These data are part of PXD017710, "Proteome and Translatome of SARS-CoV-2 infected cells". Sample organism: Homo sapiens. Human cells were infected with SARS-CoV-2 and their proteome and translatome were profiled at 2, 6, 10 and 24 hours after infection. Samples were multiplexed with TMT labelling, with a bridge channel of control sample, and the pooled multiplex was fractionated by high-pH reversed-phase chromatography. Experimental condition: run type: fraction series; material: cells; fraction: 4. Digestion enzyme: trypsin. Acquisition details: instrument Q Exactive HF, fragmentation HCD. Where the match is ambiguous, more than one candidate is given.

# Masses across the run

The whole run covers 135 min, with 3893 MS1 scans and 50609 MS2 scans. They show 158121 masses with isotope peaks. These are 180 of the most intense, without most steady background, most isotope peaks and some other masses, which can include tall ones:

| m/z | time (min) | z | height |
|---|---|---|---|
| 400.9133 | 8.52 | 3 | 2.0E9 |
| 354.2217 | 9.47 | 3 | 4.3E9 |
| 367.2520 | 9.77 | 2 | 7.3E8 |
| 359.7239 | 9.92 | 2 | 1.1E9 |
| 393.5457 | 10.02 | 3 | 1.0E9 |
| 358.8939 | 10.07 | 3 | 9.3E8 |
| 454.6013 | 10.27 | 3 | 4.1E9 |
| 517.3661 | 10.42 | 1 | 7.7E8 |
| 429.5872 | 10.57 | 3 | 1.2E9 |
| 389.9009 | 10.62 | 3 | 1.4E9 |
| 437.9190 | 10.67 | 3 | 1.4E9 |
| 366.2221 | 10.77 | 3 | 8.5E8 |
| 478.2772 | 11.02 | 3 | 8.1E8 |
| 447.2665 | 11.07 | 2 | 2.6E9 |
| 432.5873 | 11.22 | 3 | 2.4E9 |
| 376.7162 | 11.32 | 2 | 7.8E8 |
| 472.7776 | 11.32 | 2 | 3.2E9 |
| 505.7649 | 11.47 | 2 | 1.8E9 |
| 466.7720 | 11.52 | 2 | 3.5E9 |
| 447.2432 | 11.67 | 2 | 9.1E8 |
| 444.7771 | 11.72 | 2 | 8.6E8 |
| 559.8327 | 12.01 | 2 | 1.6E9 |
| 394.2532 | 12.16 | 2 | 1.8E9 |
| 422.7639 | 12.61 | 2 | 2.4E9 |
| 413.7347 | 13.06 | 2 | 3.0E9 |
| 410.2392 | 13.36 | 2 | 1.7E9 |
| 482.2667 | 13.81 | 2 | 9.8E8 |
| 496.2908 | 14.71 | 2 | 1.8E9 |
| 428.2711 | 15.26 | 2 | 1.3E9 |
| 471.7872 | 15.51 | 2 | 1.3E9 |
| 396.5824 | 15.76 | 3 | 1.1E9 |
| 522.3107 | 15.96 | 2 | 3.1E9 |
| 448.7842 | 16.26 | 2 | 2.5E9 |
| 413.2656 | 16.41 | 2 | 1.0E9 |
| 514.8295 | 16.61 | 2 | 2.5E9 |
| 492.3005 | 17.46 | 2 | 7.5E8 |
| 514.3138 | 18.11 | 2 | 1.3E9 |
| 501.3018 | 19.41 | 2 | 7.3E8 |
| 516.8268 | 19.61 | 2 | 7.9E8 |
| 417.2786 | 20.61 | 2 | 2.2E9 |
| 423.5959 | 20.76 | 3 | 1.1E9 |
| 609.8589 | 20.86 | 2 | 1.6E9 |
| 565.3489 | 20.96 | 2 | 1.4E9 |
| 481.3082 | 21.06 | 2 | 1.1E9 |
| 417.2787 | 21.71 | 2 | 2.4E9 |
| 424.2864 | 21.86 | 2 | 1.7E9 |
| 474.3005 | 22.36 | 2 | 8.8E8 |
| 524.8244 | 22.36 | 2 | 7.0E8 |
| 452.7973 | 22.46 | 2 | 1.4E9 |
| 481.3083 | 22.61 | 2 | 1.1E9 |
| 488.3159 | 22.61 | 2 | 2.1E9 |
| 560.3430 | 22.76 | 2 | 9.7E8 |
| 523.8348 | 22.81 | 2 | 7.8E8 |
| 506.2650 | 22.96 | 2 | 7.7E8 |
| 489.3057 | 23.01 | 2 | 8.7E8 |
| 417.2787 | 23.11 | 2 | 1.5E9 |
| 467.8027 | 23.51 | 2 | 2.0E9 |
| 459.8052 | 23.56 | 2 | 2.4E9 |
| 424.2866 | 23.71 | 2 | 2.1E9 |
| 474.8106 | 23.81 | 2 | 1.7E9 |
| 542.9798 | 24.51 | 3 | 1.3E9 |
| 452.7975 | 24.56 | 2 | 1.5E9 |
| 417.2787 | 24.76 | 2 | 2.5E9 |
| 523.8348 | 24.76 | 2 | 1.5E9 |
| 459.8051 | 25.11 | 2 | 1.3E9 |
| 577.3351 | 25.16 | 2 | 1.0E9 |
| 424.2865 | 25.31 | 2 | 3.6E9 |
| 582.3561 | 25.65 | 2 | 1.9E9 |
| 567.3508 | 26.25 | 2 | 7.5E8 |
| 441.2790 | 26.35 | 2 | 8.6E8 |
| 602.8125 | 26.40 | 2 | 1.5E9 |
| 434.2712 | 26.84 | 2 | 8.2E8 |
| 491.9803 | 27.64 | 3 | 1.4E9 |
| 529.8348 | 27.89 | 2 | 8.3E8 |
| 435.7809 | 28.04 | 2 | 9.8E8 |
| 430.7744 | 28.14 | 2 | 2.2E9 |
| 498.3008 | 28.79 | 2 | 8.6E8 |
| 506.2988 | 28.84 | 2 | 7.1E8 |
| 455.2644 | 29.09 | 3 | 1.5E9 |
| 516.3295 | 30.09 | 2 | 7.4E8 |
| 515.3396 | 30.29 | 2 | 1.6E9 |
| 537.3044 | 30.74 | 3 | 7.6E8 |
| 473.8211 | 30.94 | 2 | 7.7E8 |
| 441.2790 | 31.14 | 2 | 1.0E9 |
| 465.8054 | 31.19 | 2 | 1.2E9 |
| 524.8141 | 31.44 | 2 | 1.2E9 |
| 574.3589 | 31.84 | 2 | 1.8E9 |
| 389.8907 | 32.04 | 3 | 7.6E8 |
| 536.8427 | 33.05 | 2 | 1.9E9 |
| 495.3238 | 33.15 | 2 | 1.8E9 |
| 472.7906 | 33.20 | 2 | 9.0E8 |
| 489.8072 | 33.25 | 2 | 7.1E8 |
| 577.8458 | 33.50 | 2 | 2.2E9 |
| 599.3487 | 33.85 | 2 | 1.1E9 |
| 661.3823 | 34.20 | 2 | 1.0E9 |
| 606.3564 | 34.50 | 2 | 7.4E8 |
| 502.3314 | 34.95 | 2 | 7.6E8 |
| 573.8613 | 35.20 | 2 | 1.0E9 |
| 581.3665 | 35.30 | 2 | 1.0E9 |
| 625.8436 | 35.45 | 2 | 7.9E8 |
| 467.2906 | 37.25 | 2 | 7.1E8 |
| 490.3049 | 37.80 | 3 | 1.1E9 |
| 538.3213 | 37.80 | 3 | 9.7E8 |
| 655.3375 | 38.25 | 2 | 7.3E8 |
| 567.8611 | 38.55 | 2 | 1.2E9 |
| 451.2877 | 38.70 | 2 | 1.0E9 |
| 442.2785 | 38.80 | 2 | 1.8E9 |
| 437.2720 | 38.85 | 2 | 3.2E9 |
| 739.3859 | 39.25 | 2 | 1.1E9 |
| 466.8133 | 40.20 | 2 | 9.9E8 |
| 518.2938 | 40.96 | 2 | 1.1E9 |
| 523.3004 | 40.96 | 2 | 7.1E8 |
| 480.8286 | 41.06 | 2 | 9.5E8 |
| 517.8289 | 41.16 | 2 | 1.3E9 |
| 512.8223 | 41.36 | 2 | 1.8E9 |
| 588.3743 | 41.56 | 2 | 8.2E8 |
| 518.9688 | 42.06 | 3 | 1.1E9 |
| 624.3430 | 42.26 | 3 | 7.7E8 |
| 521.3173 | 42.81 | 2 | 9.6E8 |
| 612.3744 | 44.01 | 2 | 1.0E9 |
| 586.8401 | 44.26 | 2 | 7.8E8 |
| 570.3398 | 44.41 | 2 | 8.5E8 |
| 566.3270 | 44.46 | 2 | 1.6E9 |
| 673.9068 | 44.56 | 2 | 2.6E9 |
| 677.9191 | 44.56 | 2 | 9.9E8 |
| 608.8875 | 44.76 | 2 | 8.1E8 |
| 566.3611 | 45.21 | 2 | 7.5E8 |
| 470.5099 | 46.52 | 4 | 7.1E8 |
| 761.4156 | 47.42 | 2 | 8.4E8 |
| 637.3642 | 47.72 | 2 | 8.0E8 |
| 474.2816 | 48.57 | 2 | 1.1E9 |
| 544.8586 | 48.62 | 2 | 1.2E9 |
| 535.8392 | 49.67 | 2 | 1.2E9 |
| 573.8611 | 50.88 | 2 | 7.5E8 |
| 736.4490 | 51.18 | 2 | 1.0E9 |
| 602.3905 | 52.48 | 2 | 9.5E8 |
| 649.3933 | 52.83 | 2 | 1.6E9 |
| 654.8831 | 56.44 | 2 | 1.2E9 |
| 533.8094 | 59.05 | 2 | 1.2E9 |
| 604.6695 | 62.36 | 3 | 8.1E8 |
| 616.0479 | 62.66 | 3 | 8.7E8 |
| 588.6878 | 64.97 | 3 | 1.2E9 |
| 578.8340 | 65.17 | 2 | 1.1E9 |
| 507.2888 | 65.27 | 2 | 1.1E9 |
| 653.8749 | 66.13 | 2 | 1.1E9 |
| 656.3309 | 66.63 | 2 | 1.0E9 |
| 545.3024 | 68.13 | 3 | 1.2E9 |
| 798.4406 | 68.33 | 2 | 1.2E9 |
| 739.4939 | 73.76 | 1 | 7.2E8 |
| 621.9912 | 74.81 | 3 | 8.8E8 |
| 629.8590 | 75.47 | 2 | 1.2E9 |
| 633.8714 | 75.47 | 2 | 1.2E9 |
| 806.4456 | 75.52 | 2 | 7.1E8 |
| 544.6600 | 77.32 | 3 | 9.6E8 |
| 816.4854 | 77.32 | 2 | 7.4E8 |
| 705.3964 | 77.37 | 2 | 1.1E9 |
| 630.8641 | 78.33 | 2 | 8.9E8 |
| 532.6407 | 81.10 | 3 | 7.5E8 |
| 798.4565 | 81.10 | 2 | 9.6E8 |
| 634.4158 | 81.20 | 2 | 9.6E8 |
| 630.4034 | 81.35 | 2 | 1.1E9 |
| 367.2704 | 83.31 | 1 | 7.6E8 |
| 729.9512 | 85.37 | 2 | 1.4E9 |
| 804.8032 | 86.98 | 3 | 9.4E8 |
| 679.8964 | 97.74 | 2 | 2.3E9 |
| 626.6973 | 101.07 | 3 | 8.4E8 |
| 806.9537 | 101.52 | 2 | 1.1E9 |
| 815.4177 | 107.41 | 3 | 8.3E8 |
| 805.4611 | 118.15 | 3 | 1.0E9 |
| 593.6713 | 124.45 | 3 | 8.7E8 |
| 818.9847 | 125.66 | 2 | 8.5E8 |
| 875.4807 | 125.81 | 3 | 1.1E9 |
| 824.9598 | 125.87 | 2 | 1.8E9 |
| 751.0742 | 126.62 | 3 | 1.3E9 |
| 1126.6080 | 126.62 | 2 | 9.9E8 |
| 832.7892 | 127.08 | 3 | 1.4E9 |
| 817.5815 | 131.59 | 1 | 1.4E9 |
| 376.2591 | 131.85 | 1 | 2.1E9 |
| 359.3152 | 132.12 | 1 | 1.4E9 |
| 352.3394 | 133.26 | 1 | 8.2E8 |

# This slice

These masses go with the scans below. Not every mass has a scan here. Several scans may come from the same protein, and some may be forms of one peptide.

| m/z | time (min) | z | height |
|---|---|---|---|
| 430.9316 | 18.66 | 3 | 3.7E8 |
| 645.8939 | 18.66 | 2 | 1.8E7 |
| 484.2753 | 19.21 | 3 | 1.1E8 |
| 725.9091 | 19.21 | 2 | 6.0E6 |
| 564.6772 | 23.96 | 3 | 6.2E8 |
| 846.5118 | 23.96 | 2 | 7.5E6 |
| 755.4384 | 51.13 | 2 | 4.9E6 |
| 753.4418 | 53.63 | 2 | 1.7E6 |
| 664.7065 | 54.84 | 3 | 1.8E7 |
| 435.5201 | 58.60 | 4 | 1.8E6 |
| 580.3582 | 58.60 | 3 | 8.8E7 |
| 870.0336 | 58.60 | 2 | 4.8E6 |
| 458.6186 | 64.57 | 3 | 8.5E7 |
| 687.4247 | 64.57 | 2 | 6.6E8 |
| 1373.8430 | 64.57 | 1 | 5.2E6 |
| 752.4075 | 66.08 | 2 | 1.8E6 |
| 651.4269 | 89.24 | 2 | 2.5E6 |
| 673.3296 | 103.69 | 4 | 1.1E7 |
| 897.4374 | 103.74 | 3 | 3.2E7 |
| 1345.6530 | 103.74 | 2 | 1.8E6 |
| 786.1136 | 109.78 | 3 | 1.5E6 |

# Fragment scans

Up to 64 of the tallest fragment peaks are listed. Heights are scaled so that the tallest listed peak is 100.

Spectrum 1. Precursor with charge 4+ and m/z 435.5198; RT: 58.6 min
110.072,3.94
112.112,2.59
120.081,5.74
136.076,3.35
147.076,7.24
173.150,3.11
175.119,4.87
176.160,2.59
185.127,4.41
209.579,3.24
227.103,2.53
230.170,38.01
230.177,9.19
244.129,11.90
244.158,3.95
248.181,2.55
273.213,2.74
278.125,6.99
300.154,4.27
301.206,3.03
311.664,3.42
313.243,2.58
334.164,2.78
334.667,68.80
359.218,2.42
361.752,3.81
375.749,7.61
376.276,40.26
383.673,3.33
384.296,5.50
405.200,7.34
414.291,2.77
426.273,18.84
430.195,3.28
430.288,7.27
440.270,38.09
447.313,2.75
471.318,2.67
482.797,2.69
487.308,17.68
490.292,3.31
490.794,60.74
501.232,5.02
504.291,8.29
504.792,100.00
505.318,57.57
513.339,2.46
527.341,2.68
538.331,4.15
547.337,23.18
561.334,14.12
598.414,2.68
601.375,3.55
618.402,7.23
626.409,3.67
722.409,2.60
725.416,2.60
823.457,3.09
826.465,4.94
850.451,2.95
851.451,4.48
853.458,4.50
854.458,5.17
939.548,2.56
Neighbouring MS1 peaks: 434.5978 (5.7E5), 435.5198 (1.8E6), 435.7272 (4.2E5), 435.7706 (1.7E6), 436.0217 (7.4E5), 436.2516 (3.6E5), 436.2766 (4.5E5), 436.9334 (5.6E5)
Candidate: (tmt)-YK(tmt)EELIEK(tmt) [99%]
Protein: Ribosomal protein uL24-like (RPL26L1, Q9UNX3)
Peak labels:
| m/z | ion |
|---|---|
| 504.792 | b4(2+) |
| 505.318 | y2 |
| 376.276 | y1 |
| 440.270 | b3(2+) |
| 230.170 | whole tag |
| 487.308 | y2-H2O |
| 561.334 | b5(2+) |
| 375.749 | b2(2+) |
| 618.402 | y3 |
| 244.158 | y2-H2O(2+) |
| 601.375 | y3-NH3 |
| 136.076 | Y immonium |

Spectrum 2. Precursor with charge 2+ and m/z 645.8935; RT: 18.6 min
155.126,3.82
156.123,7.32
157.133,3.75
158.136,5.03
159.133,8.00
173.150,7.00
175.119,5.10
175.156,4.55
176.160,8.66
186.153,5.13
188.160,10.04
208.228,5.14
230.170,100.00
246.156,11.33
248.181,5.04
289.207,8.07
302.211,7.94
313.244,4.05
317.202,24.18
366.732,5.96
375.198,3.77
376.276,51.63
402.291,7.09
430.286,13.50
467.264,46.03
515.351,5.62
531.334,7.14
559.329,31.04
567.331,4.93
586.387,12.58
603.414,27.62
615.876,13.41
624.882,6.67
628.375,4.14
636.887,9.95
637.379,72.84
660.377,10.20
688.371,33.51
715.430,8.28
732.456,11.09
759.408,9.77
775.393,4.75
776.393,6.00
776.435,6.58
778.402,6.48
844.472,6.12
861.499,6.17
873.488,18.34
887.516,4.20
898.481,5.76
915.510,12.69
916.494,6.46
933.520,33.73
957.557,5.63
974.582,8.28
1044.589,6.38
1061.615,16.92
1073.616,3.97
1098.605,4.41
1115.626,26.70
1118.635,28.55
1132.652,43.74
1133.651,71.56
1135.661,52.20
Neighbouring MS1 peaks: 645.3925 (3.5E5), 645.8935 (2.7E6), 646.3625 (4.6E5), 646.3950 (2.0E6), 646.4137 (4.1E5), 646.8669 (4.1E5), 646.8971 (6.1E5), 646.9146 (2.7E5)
Candidate: (tmt)-SLEEARK(tmt) [99%]
Protein: Glutathione S-transferase A1 (GSTA1, P08263) (or a close relative)
Peak labels:
| m/z | ion |
|---|---|
| 230.170 | whole tag |
| 637.379 | p-NH3(2+) |
| 376.276 | y1 |
| 688.371 | b4 |
| 559.329 | b3 |
| 603.414 | y3 |
| 317.202 | b1 |
| 430.286 | b2 |
| 915.510 | b6 |
| 586.387 | y3-NH3 |
| 732.456 | y4 |
| 660.377 | a4 |
| 636.887 | p-H2O(2+) |
| 759.408 | b5 |
| 715.430 | y4-NH3 |
| 974.582 | y6 |
| 289.207 | a1 |
| 531.334 | a3 |
| 402.291 | a2 |
| 861.499 | y5 |
| 844.472 | y5-NH3 |
| 366.732 | y4(2+) |
| 898.481 | b6-NH3 |
| 957.557 | y6-NH3 |
| 515.351 | y2-NH3 |
| 887.516 | a6 |

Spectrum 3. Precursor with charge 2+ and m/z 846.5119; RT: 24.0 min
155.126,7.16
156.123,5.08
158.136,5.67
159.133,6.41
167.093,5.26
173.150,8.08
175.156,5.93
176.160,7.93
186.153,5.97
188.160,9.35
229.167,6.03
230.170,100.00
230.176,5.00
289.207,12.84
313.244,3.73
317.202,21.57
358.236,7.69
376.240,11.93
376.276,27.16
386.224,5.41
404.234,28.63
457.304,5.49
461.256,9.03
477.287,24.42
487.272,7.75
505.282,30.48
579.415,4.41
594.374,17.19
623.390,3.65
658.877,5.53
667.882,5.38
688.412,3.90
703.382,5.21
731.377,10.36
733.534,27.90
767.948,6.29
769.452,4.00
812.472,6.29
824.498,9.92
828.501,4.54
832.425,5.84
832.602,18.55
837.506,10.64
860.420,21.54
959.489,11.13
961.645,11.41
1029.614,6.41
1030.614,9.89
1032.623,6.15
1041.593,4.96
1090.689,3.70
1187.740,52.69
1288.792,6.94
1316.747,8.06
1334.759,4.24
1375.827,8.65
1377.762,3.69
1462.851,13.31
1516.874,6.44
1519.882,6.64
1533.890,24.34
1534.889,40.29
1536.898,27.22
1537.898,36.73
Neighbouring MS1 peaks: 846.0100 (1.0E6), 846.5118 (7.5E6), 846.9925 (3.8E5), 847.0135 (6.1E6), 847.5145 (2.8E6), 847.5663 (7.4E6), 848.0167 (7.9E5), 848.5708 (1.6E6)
Candidate: (tmt)-SSTPEEVK(tmt)K(tmt) [99%]
Protein: Cofilin-1 (CFL1, P23528)
Peak labels:
| m/z | ion |
|---|---|
| 230.170 | whole tag |
| 1187.740 | y6 |
| 505.282 | b3 |
| 404.234 | b2 |
| 733.534 | y2 |
| 376.276 | y1 |
| 477.287 | a3 |
| 317.202 | b1 |
| 860.420 | b6 |
| 832.602 | y3 |
| 594.374 | y6(2+) |
| 289.207 | a1 |
| 376.240 | a2 |
| 961.645 | y4 |
| 959.489 | b7 |
| 837.506 | p-H2O(2+) |
| 731.377 | b5 |
| 1375.827 | y8 |
| 1316.747 | b8 |
| 487.272 | b3-H2O |
| 1288.792 | y7 |
| 812.472 | int. PEEVK(tmt) |
| 832.425 | a6 |
| 658.877 | b8(2+) |
| 386.224 | b2-H2O |
| 703.382 | a5 |
| 688.412 | y8(2+) |
| 1090.689 | y5 |

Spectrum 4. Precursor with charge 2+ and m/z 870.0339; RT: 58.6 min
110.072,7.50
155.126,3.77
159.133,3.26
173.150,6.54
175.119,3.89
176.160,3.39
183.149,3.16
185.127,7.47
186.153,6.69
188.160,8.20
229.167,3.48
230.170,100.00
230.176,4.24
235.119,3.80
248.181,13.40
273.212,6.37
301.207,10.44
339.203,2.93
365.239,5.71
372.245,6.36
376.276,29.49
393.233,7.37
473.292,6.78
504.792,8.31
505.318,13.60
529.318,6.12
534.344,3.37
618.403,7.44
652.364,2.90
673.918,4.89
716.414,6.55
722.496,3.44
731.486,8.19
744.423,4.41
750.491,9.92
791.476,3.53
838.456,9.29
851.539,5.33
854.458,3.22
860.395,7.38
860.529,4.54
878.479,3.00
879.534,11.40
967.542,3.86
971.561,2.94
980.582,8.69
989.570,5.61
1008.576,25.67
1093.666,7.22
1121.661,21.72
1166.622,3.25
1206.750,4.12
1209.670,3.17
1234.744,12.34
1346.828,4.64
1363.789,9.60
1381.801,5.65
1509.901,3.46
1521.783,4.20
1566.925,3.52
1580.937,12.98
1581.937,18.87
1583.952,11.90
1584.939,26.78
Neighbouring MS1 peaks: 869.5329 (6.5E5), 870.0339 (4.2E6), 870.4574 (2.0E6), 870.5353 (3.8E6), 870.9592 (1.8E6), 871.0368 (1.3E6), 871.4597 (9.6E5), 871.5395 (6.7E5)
Same neutral mass as scan 1, at another charge and at about the same time. Recurring here: scan 1's b4(2+), y1, y2 and y3.
Candidate: (tmt)-YK(tmt)EELIEK(tmt) [99%]
Protein: Ribosomal protein uL24-like (RPL26L1, Q9UNX3)
Peak labels:
| m/z | ion |
|---|---|
| 230.170 | whole tag |
| 376.276 | y1 |
| 1008.576 | b4 |
| 1121.661 | b5 |
| 505.318 | y2 |
| 1234.744 | b6 |
| 879.534 | b3 |
| 750.491 | b2 |
| 1363.789 | b7 |
| 980.582 | a4 |
| 504.792 | b4(2+) |
| 731.486 | y4 |
| 618.403 | y3 |
| 393.233 | b1 |
| 1093.666 | a5 |
| 365.239 | a1 |
| 989.570 | y6 |
| 851.539 | a3 |
| 673.918 | y7(2+) |
| 1346.828 | y7 |
| 860.529 | y5 |
| 1206.750 | a6 |
| 722.496 | a2 |
| 971.561 | y6-H2O |

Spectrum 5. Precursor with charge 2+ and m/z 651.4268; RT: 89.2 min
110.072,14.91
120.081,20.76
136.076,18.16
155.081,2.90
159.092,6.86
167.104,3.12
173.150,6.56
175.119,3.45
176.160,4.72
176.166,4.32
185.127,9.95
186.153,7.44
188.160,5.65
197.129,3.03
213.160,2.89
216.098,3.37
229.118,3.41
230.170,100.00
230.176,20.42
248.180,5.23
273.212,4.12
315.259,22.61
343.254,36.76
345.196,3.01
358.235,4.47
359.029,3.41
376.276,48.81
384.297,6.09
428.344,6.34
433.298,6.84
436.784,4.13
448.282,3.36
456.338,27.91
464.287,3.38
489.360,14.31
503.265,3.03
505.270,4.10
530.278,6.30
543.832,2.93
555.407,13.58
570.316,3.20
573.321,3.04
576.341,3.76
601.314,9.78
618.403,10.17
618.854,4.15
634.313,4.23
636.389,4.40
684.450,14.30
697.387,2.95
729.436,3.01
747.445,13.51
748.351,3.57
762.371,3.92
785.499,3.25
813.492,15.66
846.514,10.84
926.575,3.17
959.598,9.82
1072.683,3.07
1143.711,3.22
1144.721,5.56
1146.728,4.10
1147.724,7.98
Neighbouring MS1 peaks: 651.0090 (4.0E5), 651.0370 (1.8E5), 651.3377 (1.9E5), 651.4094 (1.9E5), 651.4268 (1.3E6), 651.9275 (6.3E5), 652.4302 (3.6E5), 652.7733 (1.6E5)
Candidate: (tmt)-LLVEEIK(tmt) [60%]; (tmt)-LLVEELK(tmt) [40%]
Protein: N-alpha-acetyltransferase 16, NatA auxiliary subunit (NAA16, Q6N069) (or a close relative)
Peak labels, taking the likeliest candidate:
| m/z | ion |
|---|---|
| 230.170 | whole tag |
| 376.276 | y1 |
| 343.254 | b1 |
| 456.338 | b2 |
| 315.259 | a1 |
| 813.492 | b5 |
| 489.360 | y2 |
| 684.450 | b4 |
| 555.407 | b3 |
| 747.445 | y4 |
| 846.514 | y5 |
| 618.403 | y3 |
| 959.598 | y6 |
| 428.344 | a2 |
| 229.118 | int. VE |
| 785.499 | a5 |
| 926.575 | b6 |
| 729.436 | y4-H2O |
| 213.160 | int. LV |

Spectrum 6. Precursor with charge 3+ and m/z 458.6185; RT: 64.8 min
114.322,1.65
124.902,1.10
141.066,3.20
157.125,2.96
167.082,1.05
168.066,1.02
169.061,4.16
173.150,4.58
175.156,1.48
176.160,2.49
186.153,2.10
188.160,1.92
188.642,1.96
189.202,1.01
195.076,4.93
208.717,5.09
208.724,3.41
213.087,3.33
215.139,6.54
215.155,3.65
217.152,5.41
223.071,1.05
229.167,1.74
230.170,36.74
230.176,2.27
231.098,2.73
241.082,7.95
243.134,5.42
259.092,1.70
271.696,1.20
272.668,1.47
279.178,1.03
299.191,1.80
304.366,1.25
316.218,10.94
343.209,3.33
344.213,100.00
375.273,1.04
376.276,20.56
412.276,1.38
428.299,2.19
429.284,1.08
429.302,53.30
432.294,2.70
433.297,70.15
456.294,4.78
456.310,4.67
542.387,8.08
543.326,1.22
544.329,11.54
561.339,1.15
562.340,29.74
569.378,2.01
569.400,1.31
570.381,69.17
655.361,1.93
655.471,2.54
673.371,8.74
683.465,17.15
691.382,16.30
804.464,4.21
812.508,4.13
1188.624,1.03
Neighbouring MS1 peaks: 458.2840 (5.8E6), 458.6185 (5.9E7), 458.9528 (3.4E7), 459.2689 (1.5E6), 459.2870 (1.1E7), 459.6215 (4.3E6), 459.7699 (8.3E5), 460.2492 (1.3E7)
Candidate: (tmt)-NIILEEGK(tmt) [99%]
Protein: Cofilin-1 (CFL1, P23528)
Peak labels:
| m/z | ion |
|---|---|
| 344.213 | b1 |
| 433.297 | y2 |
| 570.381 | b3 |
| 429.302 | a2 |
| 230.170 | whole tag |
| 562.340 | y3 |
| 376.276 | y1 |
| 683.465 | b4 |
| 691.382 | y4 |
| 544.329 | y3-H2O |
| 316.218 | a1 |
| 673.371 | y4-H2O |
| 542.387 | a3 |
| 241.082 | int. EE-H2O |
| 215.139 | int. LE-CO |
| 243.134 | int. LE |
| 217.152 | y2(2+) |
| 804.464 | y5 |
| 812.508 | b5 |
| 231.098 | int. EE-CO |
| 655.471 | a4 |
| 188.642 | y1(2+) |
| 259.092 | int. EE |
| 272.668 | y3-H2O(2+) |

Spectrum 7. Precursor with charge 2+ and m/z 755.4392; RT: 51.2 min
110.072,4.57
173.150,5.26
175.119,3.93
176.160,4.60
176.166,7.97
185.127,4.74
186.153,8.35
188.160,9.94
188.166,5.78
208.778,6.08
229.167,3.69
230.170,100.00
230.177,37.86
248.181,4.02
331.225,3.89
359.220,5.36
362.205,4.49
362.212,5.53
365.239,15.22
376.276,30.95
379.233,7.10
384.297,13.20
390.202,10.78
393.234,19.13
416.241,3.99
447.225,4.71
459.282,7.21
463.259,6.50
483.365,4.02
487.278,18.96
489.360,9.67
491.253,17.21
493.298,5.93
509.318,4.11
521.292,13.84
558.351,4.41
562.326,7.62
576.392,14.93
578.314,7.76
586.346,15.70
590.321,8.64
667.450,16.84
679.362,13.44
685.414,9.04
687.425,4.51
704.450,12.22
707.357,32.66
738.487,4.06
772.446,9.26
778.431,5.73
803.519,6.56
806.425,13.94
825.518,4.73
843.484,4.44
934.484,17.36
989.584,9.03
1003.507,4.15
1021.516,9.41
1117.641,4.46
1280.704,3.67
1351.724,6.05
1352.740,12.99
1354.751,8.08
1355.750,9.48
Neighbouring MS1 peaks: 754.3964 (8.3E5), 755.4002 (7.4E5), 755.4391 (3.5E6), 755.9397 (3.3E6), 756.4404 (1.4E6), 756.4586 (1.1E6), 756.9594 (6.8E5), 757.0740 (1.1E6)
Candidate: (tmt)-YQGEVQSLK(tmt) [99%]
Protein: E3 ubiquitin-protein ligase RNF170 (RNF170, Q96K19)
Peak labels:
| m/z | ion |
|---|---|
| 230.170 | whole tag |
| 707.357 | b4 |
| 376.276 | y1 |
| 393.234 | b1 |
| 934.484 | b6 |
| 365.239 | a1 |
| 576.392 | y3 |
| 806.425 | b5 |
| 521.292 | b2 |
| 679.362 | a4 |
| 704.450 | y4 |
| 489.360 | y2 |
| 1021.516 | b7 |
| 989.584 | y7 |
| 578.314 | b3 |
| 803.519 | y5 |
| 493.298 | a2 |
| 778.431 | a5 |
| 687.425 | y4-NH3 |
| 1117.641 | y8 |
| 1003.507 | b7-H2O |

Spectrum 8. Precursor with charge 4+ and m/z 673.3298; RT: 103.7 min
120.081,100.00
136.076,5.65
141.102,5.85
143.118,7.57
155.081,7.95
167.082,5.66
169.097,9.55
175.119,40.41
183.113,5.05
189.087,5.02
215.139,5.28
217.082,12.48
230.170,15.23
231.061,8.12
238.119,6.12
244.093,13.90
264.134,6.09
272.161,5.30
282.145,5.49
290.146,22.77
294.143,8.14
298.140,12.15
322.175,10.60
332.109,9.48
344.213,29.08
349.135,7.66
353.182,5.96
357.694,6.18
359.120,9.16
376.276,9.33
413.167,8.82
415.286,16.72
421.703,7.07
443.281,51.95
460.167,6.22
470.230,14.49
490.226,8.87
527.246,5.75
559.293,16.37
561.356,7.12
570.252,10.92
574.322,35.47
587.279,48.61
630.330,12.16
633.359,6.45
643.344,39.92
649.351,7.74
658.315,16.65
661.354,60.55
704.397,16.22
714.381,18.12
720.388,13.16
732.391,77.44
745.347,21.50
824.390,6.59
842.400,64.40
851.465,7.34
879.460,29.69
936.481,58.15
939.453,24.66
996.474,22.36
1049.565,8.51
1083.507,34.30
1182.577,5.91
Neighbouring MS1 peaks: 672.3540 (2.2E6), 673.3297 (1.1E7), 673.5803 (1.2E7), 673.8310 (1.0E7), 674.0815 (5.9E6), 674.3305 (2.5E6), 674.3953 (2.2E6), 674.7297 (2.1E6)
Candidate: (tmt)-NVMSAFGLTDDQVSGPPSAPAEDR [99%]
Protein: Protein TFG (TFG, Q92734)
Peak labels:
| m/z | ion |
|---|---|
| 120.081 | F immonium |
| 732.391 | b5 |
| 842.400 | y8 |
| 661.354 | b4 |
| 936.481 | b7 |
| 443.281 | b2 |
| 587.279 | y5 |
| 175.119 | y1 |
| 643.344 | b4-H2O |
| 574.322 | b3 |
| 1083.507 | y11 |
| 879.460 | b6 |
| 344.213 | b1 |
| 939.453 | y9 |
| 290.146 | y2 |
| 996.474 | y10 |
| 745.347 | y7 |
| 714.381 | b5-H2O |
| 415.286 | a2 |
| 658.315 | y6 |
| 704.397 | a5 |
| 230.170 | whole tag |
| 470.230 | y9(2+) |
| 244.093 | int. DQ |
| 217.082 | int. TD |
| 298.140 | int. PAE |
| 570.252 | y5-NH3 |
| 169.097 | int. AP |
| 332.109 | int. TDD |
| 359.120 | int. DDQ |
| 490.226 | y4 |
| 413.167 | int. PAED |
| 1049.565 | b8 |
| 294.143 | y5(2+) |
| 231.061 | int. DD |
| 155.081 | int. GP |
| 851.465 | a6 |
| 421.703 | y8(2+) |
| 824.390 | y8-H2O |
| 633.359 | a4 |
| 460.167 | int. TDDQ |
| 264.134 | int. PPS-H2O |
| 353.182 | int. PPSA |
| 1182.577 | y12 |
| 141.102 | int. AP-CO |
| 282.145 | int. PPS |
| 272.161 | int. GLT |
| 215.139 | int. LT |
| 189.087 | int. TD-CO |

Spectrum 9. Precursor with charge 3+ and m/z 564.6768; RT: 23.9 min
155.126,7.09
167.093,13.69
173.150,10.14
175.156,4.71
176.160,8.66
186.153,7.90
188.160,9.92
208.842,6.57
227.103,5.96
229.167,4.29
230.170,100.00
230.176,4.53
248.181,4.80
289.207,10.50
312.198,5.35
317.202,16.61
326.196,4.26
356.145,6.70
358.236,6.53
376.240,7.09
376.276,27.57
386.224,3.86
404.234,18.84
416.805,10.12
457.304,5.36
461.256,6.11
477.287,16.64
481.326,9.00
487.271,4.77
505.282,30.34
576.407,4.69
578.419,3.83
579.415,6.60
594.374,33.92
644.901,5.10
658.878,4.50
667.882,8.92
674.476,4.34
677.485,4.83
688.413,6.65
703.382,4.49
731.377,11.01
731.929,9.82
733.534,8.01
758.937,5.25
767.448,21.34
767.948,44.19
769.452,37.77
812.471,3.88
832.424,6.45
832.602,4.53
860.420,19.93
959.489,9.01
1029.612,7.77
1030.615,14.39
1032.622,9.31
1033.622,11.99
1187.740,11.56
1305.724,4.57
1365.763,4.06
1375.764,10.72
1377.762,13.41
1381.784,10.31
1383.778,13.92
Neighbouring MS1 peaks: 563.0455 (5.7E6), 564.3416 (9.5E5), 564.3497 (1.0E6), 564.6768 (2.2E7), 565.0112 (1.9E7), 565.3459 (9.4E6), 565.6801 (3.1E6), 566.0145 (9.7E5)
The same neutral mass as scan 3, at another charge and at about the same time. Recurring here: scan 3's b7, b8(2+), y1, y2, y3, y6, y6(2+) and y8(2+).
Candidate: (tmt)-SSTPEEVK(tmt)K(tmt) [99%]
Protein: Cofilin-1 (CFL1, P23528)
Peak labels:
| m/z | ion |
|---|---|
| 230.170 | whole tag |
| 594.374 | y6(2+) |
| 505.282 | b3 |
| 376.276 | y1 |
| 860.420 | b6 |
| 404.234 | b2 |
| 477.287 | a3 |
| 317.202 | b1 |
| 1187.740 | y6 |
| 731.377 | b5 |
| 289.207 | a1 |
| 416.805 | y3(2+) |
| 959.489 | b7 |
| 481.326 | y4(2+) |
| 733.534 | y2 |
| 376.240 | a2 |
| 356.145 | int. PEE |
| 688.413 | y8(2+) |
| 832.424 | a6 |
| 644.901 | y7(2+) |
| 487.271 | b3-H2O |
| 832.602 | y3 |
| 658.878 | b8(2+) |
| 703.382 | a5 |
| 812.471 | int. PEEVK(tmt) |
| 386.224 | b2-H2O |

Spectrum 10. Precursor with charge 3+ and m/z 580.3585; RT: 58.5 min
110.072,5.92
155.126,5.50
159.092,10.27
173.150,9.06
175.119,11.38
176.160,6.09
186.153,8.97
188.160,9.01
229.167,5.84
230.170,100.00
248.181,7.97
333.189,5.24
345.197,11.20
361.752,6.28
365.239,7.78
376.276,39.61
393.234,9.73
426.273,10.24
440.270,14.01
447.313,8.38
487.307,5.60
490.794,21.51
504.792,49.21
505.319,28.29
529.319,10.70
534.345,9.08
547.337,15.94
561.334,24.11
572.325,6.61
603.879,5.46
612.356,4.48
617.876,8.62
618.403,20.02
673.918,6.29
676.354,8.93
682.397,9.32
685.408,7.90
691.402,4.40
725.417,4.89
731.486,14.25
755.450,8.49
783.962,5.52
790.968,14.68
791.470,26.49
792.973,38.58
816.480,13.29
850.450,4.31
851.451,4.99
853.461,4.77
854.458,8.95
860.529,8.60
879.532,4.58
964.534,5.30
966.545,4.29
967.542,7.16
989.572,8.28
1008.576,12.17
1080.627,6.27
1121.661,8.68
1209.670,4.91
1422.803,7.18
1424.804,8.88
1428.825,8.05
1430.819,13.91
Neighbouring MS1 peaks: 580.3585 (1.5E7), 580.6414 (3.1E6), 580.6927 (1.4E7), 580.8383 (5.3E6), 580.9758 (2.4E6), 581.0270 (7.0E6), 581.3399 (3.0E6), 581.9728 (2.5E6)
Same neutral mass as scan 4, at another charge and at about the same time. The peaks in common include that scan's b5, y1, y2, y3, y4, y5, y6 and y7(2+).
Candidate: (tmt)-YK(tmt)EELIEK(tmt) [99%]
Protein: Ribosomal protein uL24-like (RPL26L1, Q9UNX3)
Peak labels:
| m/z | ion |
|---|---|
| 230.170 | whole tag |
| 504.792 | b4(2+) |
| 376.276 | y1 |
| 505.319 | y2 |
| 561.334 | b5(2+) |
| 618.403 | y3 |
| 731.486 | y4 |
| 440.270 | b3(2+) |
| 1008.576 | b4 |
| 393.234 | b1 |
| 682.397 | b7(2+) |
| 1121.661 | b5 |
| 617.876 | b6(2+) |
| 860.529 | y5 |
| 989.572 | y6 |
| 365.239 | a1 |
| 673.918 | y7(2+) |
| 487.307 | y2-H2O |
| 879.532 | b3 |

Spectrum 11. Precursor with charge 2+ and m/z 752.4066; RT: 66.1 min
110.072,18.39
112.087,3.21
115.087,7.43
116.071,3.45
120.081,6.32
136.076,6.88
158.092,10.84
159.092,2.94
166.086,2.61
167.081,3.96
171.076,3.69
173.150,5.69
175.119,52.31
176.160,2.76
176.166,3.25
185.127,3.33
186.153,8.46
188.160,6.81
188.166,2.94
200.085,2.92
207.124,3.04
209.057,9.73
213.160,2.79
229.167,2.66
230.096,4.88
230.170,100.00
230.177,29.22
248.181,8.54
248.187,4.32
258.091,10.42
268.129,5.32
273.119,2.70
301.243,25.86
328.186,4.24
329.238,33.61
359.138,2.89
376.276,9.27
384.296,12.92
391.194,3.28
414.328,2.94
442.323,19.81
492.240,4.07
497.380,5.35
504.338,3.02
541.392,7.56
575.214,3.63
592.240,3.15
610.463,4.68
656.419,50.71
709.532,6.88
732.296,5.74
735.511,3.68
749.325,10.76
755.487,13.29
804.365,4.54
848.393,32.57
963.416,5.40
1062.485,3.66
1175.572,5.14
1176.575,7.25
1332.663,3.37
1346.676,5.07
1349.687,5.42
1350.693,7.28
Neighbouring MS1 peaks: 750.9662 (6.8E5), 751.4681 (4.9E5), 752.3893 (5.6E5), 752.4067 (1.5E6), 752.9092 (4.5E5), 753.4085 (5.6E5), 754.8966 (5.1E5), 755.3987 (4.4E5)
Candidate: (tmt)-VLVDVPC(cam)TTDR [99%]
Protein: 5-cytosine rRNA methyltransferase NSUN4 (NSUN4, Q96CB9)
Peak labels:
| m/z | ion |
|---|---|
| 230.170 | whole tag |
| 175.119 | y1 |
| 656.419 | b4 |
| 329.238 | b1 |
| 848.393 | y7 |
| 301.243 | a1 |
| 442.323 | b2 |
| 755.487 | b5 |
| 158.092 | y1-NH3 |
| 749.325 | y6 |
| 258.091 | int. PC(cam) |
| 541.392 | b3 |
| 1176.575 | y10 M+1 |
| 732.296 | y6-NH3 |
| 963.416 | y8 |
| 1175.572 | y10 |
| 230.096 | int. PC(cam)-CO |
| 328.186 | int. LVD |
| 492.240 | y4 |
| 1062.485 | y9 |
| 575.214 | int. PC(cam)TTD |
| 391.194 | y3 |
| 112.087 | R-NH3 immonium |
| 414.328 | a2 |
| 359.138 | int. PC(cam)T |
| 213.160 | int. LV |
| 273.119 | y2-NH3 |

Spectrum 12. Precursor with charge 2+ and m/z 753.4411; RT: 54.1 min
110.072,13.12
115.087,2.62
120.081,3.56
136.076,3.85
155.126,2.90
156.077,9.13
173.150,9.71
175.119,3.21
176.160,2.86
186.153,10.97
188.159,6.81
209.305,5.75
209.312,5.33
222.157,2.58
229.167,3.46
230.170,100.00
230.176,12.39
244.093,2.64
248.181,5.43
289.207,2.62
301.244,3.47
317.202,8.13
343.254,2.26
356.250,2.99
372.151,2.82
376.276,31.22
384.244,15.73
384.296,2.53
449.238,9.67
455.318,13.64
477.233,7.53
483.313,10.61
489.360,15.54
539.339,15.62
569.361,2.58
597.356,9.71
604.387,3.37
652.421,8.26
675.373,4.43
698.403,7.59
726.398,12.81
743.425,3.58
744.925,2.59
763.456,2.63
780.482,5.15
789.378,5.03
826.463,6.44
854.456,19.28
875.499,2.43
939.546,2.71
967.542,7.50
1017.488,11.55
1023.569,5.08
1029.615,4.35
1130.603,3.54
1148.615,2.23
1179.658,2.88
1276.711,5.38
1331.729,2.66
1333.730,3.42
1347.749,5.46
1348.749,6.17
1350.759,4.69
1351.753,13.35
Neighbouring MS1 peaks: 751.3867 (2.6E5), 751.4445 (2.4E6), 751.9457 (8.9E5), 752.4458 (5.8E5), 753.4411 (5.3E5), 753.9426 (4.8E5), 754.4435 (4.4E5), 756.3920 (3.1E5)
Candidate: (tmt)-PGVNEQLYK(tmt) [99%]
Protein: Dedicator of cytokinesis protein 1 (DOCK1, Q14185)
Peak labels:
| m/z | ion |
|---|---|
| 230.170 | whole tag |
| 376.276 | y1 |
| 854.456 | b6 |
| 384.244 | b2 |
| 539.339 | y2 |
| 455.318 | a3 |
| 726.398 | b5 |
| 483.313 | b3 |
| 597.356 | b4 |
| 652.421 | y3 |
| 698.403 | a5 |
| 967.542 | b7 |
| 826.463 | a6 |
| 780.482 | y4 |
| 1023.569 | y6 |
| 136.076 | Y immonium |
| 1130.603 | b8 |
| 356.250 | a2 |
| 1179.658 | y8 |
| 372.151 | int. NEQ |
| 939.546 | a7 |
| 763.456 | y4-NH3 |
| 744.925 | p-NH3(2+) |
| 569.361 | a4 |

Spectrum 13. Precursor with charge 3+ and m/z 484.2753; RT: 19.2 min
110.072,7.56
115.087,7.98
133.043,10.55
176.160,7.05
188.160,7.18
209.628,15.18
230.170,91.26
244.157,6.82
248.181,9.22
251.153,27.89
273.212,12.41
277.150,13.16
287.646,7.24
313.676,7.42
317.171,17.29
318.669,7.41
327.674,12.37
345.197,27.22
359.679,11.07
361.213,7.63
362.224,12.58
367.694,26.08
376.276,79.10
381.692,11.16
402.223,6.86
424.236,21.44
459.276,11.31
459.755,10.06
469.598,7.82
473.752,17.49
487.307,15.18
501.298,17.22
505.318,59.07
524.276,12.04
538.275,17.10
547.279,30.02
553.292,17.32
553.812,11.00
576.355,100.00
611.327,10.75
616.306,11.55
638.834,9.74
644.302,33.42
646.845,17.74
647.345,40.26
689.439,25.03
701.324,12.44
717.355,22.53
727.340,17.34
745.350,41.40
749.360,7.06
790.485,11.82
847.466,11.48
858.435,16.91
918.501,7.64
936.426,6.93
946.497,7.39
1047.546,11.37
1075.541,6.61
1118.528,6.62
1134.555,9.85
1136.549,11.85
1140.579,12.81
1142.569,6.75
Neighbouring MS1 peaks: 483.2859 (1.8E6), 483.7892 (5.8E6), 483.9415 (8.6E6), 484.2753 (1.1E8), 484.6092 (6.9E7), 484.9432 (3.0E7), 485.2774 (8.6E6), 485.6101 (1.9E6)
Candidate: (tmt)-DRC(cam)TLAEK(tmt) [99%]
Protein: Cofilin-1 (CFL1, P23528)
Peak labels:
| m/z | ion |
|---|---|
| 576.355 | y3 |
| 230.170 | whole tag |
| 376.276 | y1 |
| 505.318 | y2 |
| 745.350 | b4-NH3 |
| 644.302 | b3-NH3 |
| 251.153 | b2(2+) |
| 345.197 | b1 |
| 689.439 | y4 |
| 473.752 | b6(2+) |
| 501.298 | b2 |
| 538.275 | b7(2+) |
| 858.435 | b5-NH3 |
| 487.307 | y2-H2O |
| 790.485 | y5 |
| 1047.546 | a7 |
| 381.692 | b4(2+) |
| 553.812 | y7(2+) |
| 133.043 | C(cam) immonium |
| 918.501 | a6 |
| 946.497 | b6 |
| 244.157 | y2-H2O(2+) |
| 1075.541 | b7 |

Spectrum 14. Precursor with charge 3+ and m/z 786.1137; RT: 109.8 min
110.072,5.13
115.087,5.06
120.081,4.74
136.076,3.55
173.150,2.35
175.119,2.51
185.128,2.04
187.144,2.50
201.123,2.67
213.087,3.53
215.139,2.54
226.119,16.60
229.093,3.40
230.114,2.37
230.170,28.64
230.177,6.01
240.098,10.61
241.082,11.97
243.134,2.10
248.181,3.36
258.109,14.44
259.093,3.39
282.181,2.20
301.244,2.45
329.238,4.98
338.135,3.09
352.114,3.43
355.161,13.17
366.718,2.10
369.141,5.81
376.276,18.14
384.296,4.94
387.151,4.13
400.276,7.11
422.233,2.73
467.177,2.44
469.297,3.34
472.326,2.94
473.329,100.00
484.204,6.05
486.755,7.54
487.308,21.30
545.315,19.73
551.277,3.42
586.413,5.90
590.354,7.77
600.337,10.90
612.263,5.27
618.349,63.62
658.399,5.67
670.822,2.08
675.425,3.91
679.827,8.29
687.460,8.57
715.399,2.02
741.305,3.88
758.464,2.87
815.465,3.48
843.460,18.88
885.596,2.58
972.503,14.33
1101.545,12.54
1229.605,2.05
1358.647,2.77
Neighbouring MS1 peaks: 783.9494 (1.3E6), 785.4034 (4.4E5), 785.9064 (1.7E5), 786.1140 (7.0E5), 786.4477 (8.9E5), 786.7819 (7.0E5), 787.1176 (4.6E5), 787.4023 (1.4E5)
Candidate: (tmt)-VASMPQEEQELVVTIPK(tmt) [99%]
Protein: Bromodomain-containing protein 2 (BRD2, P25440)
Peak labels:
| m/z | ion |
|---|---|
| 473.329 | y2 |
| 618.349 | b4 |
| 230.170 | whole tag |
| 487.308 | b3 |
| 843.460 | b6 |
| 376.276 | y1 |
| 226.119 | int. PQ |
| 258.109 | int. QE |
| 972.503 | b7 |
| 355.161 | int. PQE |
| 1101.545 | b8 |
| 241.082 | int. EE-H2O |
| 600.337 | b4-H2O |
| 240.098 | int. QE-H2O |
| 687.460 | y4 |
| 590.354 | a4 |
| 400.276 | b2 |
| 484.204 | int. PQEE |
| 586.413 | y3 |
| 369.141 | int. QEE-H2O |
| 612.263 | int. PQEEQ |
| 329.238 | b1 |
| 387.151 | int. QEE |
| 741.305 | int. PQEEQE |
| 815.465 | a6 |
| 259.093 | int. EE |
| 469.297 | b3-H2O |
| 1358.647 | b10 |
| 201.123 | int. VT |
| 885.596 | y6 |
| 215.139 | int. TI |
| 187.144 | int. TI-CO |
| 301.244 | a1 |
| 230.114 | int. QE-CO |
| 243.134 | int. EL |
| 1229.605 | b9 |
| 715.399 | b5 |

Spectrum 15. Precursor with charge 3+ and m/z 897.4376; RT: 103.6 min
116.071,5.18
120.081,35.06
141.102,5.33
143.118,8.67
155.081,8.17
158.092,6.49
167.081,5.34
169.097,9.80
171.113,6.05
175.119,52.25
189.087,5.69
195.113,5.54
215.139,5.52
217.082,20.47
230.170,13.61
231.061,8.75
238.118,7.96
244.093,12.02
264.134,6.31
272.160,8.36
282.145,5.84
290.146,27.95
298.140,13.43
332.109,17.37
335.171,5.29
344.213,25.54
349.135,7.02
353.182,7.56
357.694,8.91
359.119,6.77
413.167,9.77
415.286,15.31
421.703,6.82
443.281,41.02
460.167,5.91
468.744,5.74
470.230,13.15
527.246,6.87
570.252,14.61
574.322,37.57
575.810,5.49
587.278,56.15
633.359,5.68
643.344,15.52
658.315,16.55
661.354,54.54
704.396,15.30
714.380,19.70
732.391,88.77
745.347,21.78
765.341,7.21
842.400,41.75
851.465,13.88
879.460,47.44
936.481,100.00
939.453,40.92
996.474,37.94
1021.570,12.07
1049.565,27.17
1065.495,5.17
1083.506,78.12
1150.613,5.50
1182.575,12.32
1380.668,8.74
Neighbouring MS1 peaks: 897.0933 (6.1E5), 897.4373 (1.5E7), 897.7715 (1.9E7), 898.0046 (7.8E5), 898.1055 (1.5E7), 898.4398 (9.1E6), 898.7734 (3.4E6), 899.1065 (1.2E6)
Same neutral mass as scan 8, in a different charge state and at about the same time. Recurring here: scan 8's y7, y8, y8(2+), y9, y9(2+), y10, y11 and y12.
Candidate: (tmt)-NVMSAFGLTDDQVSGPPSAPAEDR [99%]
Protein: Protein TFG (TFG, Q92734)
Peak labels:
| m/z | ion |
|---|---|
| 936.481 | b7 |
| 732.391 | b5 |
| 1083.506 | y11 |
| 587.278 | y5 |
| 661.354 | b4 |
| 175.119 | y1 |
| 879.460 | b6 |
| 842.400 | y8 |
| 443.281 | b2 |
| 939.453 | y9 |
| 996.474 | y10 |
| 574.322 | b3 |
| 120.081 | F immonium |
| 290.146 | y2 |
| 1049.565 | b8 |
| 344.213 | b1 |
| 745.347 | y7 |
| 217.082 | int. TD |
| 714.380 | b5-H2O |
| 332.109 | int. TDD |
| 658.315 | y6 |
| 643.344 | b4-H2O |
| 415.286 | a2 |
| 704.396 | a5 |
| 570.252 | y5-NH3 |
| 851.465 | a6 |
| 230.170 | whole tag |
| 298.140 | int. PAE |
| 470.230 | y9(2+) |
| 1182.575 | y12 |
| 1021.570 | a8 |
| 244.093 | int. DQ |
| 169.097 | int. AP |
| 413.167 | int. PAED |
| 231.061 | int. DD |
| 1380.668 | b11 |
| 143.118 | int. GL-CO |
| 272.160 | int. GLT |
| 155.081 | int. GP |
| 353.182 | int. PPSA |
| 421.703 | y8(2+) |
| 359.119 | int. DDQ |
| 158.092 | y1-NH3 |
| 264.134 | int. PPS-H2O |
| 171.113 | int. GL |
| 460.167 | int. TDDQ |
| 282.145 | int. PPS |
| 189.087 | int. TD-CO |
| 633.359 | a4 |
| 195.113 | int. PP |
| 215.139 | int. LT |
| 1150.613 | b9 |
| 141.102 | int. AP-CO |
| 1065.495 | y11-H2O |

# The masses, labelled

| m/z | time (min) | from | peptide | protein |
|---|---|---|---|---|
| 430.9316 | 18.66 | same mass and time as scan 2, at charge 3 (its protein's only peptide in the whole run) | (tmt)-SLEEARK(tmt) | GSTA1 (or a close relative) (rests on one peptide) |
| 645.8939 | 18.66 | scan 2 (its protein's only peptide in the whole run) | (tmt)-SLEEARK(tmt) | GSTA1 (or a close relative) (rests on one peptide) |
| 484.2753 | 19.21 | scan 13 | (tmt)-DRC(cam)TLAEK(tmt) | CFL1 |
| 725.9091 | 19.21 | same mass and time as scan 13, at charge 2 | (tmt)-DRC(cam)TLAEK(tmt) | CFL1 |
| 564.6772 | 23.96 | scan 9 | (tmt)-SSTPEEVK(tmt)K(tmt) | CFL1 |
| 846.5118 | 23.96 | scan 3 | (tmt)-SSTPEEVK(tmt)K(tmt) | CFL1 |
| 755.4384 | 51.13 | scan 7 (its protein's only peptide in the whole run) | (tmt)-YQGEVQSLK(tmt) | RNF170 (rests on one peptide) |
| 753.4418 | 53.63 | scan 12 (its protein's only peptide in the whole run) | (tmt)-PGVNEQLYK(tmt) | DOCK1 (rests on one peptide) |
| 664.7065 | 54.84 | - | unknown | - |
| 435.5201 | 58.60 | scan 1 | (tmt)-YK(tmt)EELIEK(tmt) | RPL26L1 |
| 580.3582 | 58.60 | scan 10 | (tmt)-YK(tmt)EELIEK(tmt) | RPL26L1 |
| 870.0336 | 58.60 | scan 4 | (tmt)-YK(tmt)EELIEK(tmt) | RPL26L1 |
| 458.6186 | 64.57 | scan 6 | (tmt)-NIILEEGK(tmt) | CFL1 |
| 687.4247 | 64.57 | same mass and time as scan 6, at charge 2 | (tmt)-NIILEEGK(tmt) | CFL1 |
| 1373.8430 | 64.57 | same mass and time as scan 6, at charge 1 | (tmt)-NIILEEGK(tmt) | CFL1 |
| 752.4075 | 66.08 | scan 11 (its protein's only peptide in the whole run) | (tmt)-VLVDVPC(cam)TTDR | NSUN4 (rests on one peptide) |
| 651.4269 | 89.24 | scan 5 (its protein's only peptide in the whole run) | (tmt)-LLVEEIK(tmt) (I or L uncertain) | NAA16 (or a close relative) (rests on one peptide) |
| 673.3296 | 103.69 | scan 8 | (tmt)-NVMSAFGLTDDQVSGPPSAPAEDR | TFG |
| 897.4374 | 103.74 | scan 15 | (tmt)-NVMSAFGLTDDQVSGPPSAPAEDR | TFG |
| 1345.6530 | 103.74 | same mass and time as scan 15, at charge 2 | (tmt)-NVMSAFGLTDDQVSGPPSAPAEDR | TFG |
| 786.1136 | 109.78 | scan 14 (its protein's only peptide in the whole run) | (tmt)-VASMPQEEQELVVTIPK(tmt) | BRD2 (rests on one peptide) |

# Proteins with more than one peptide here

- Scans 3, 6, 9 and 13: 3 peptides of Cofilin-1 (CFL1, P23528). These scans cover residues 23-31, 46-53 and 145-152 of its 166 residues.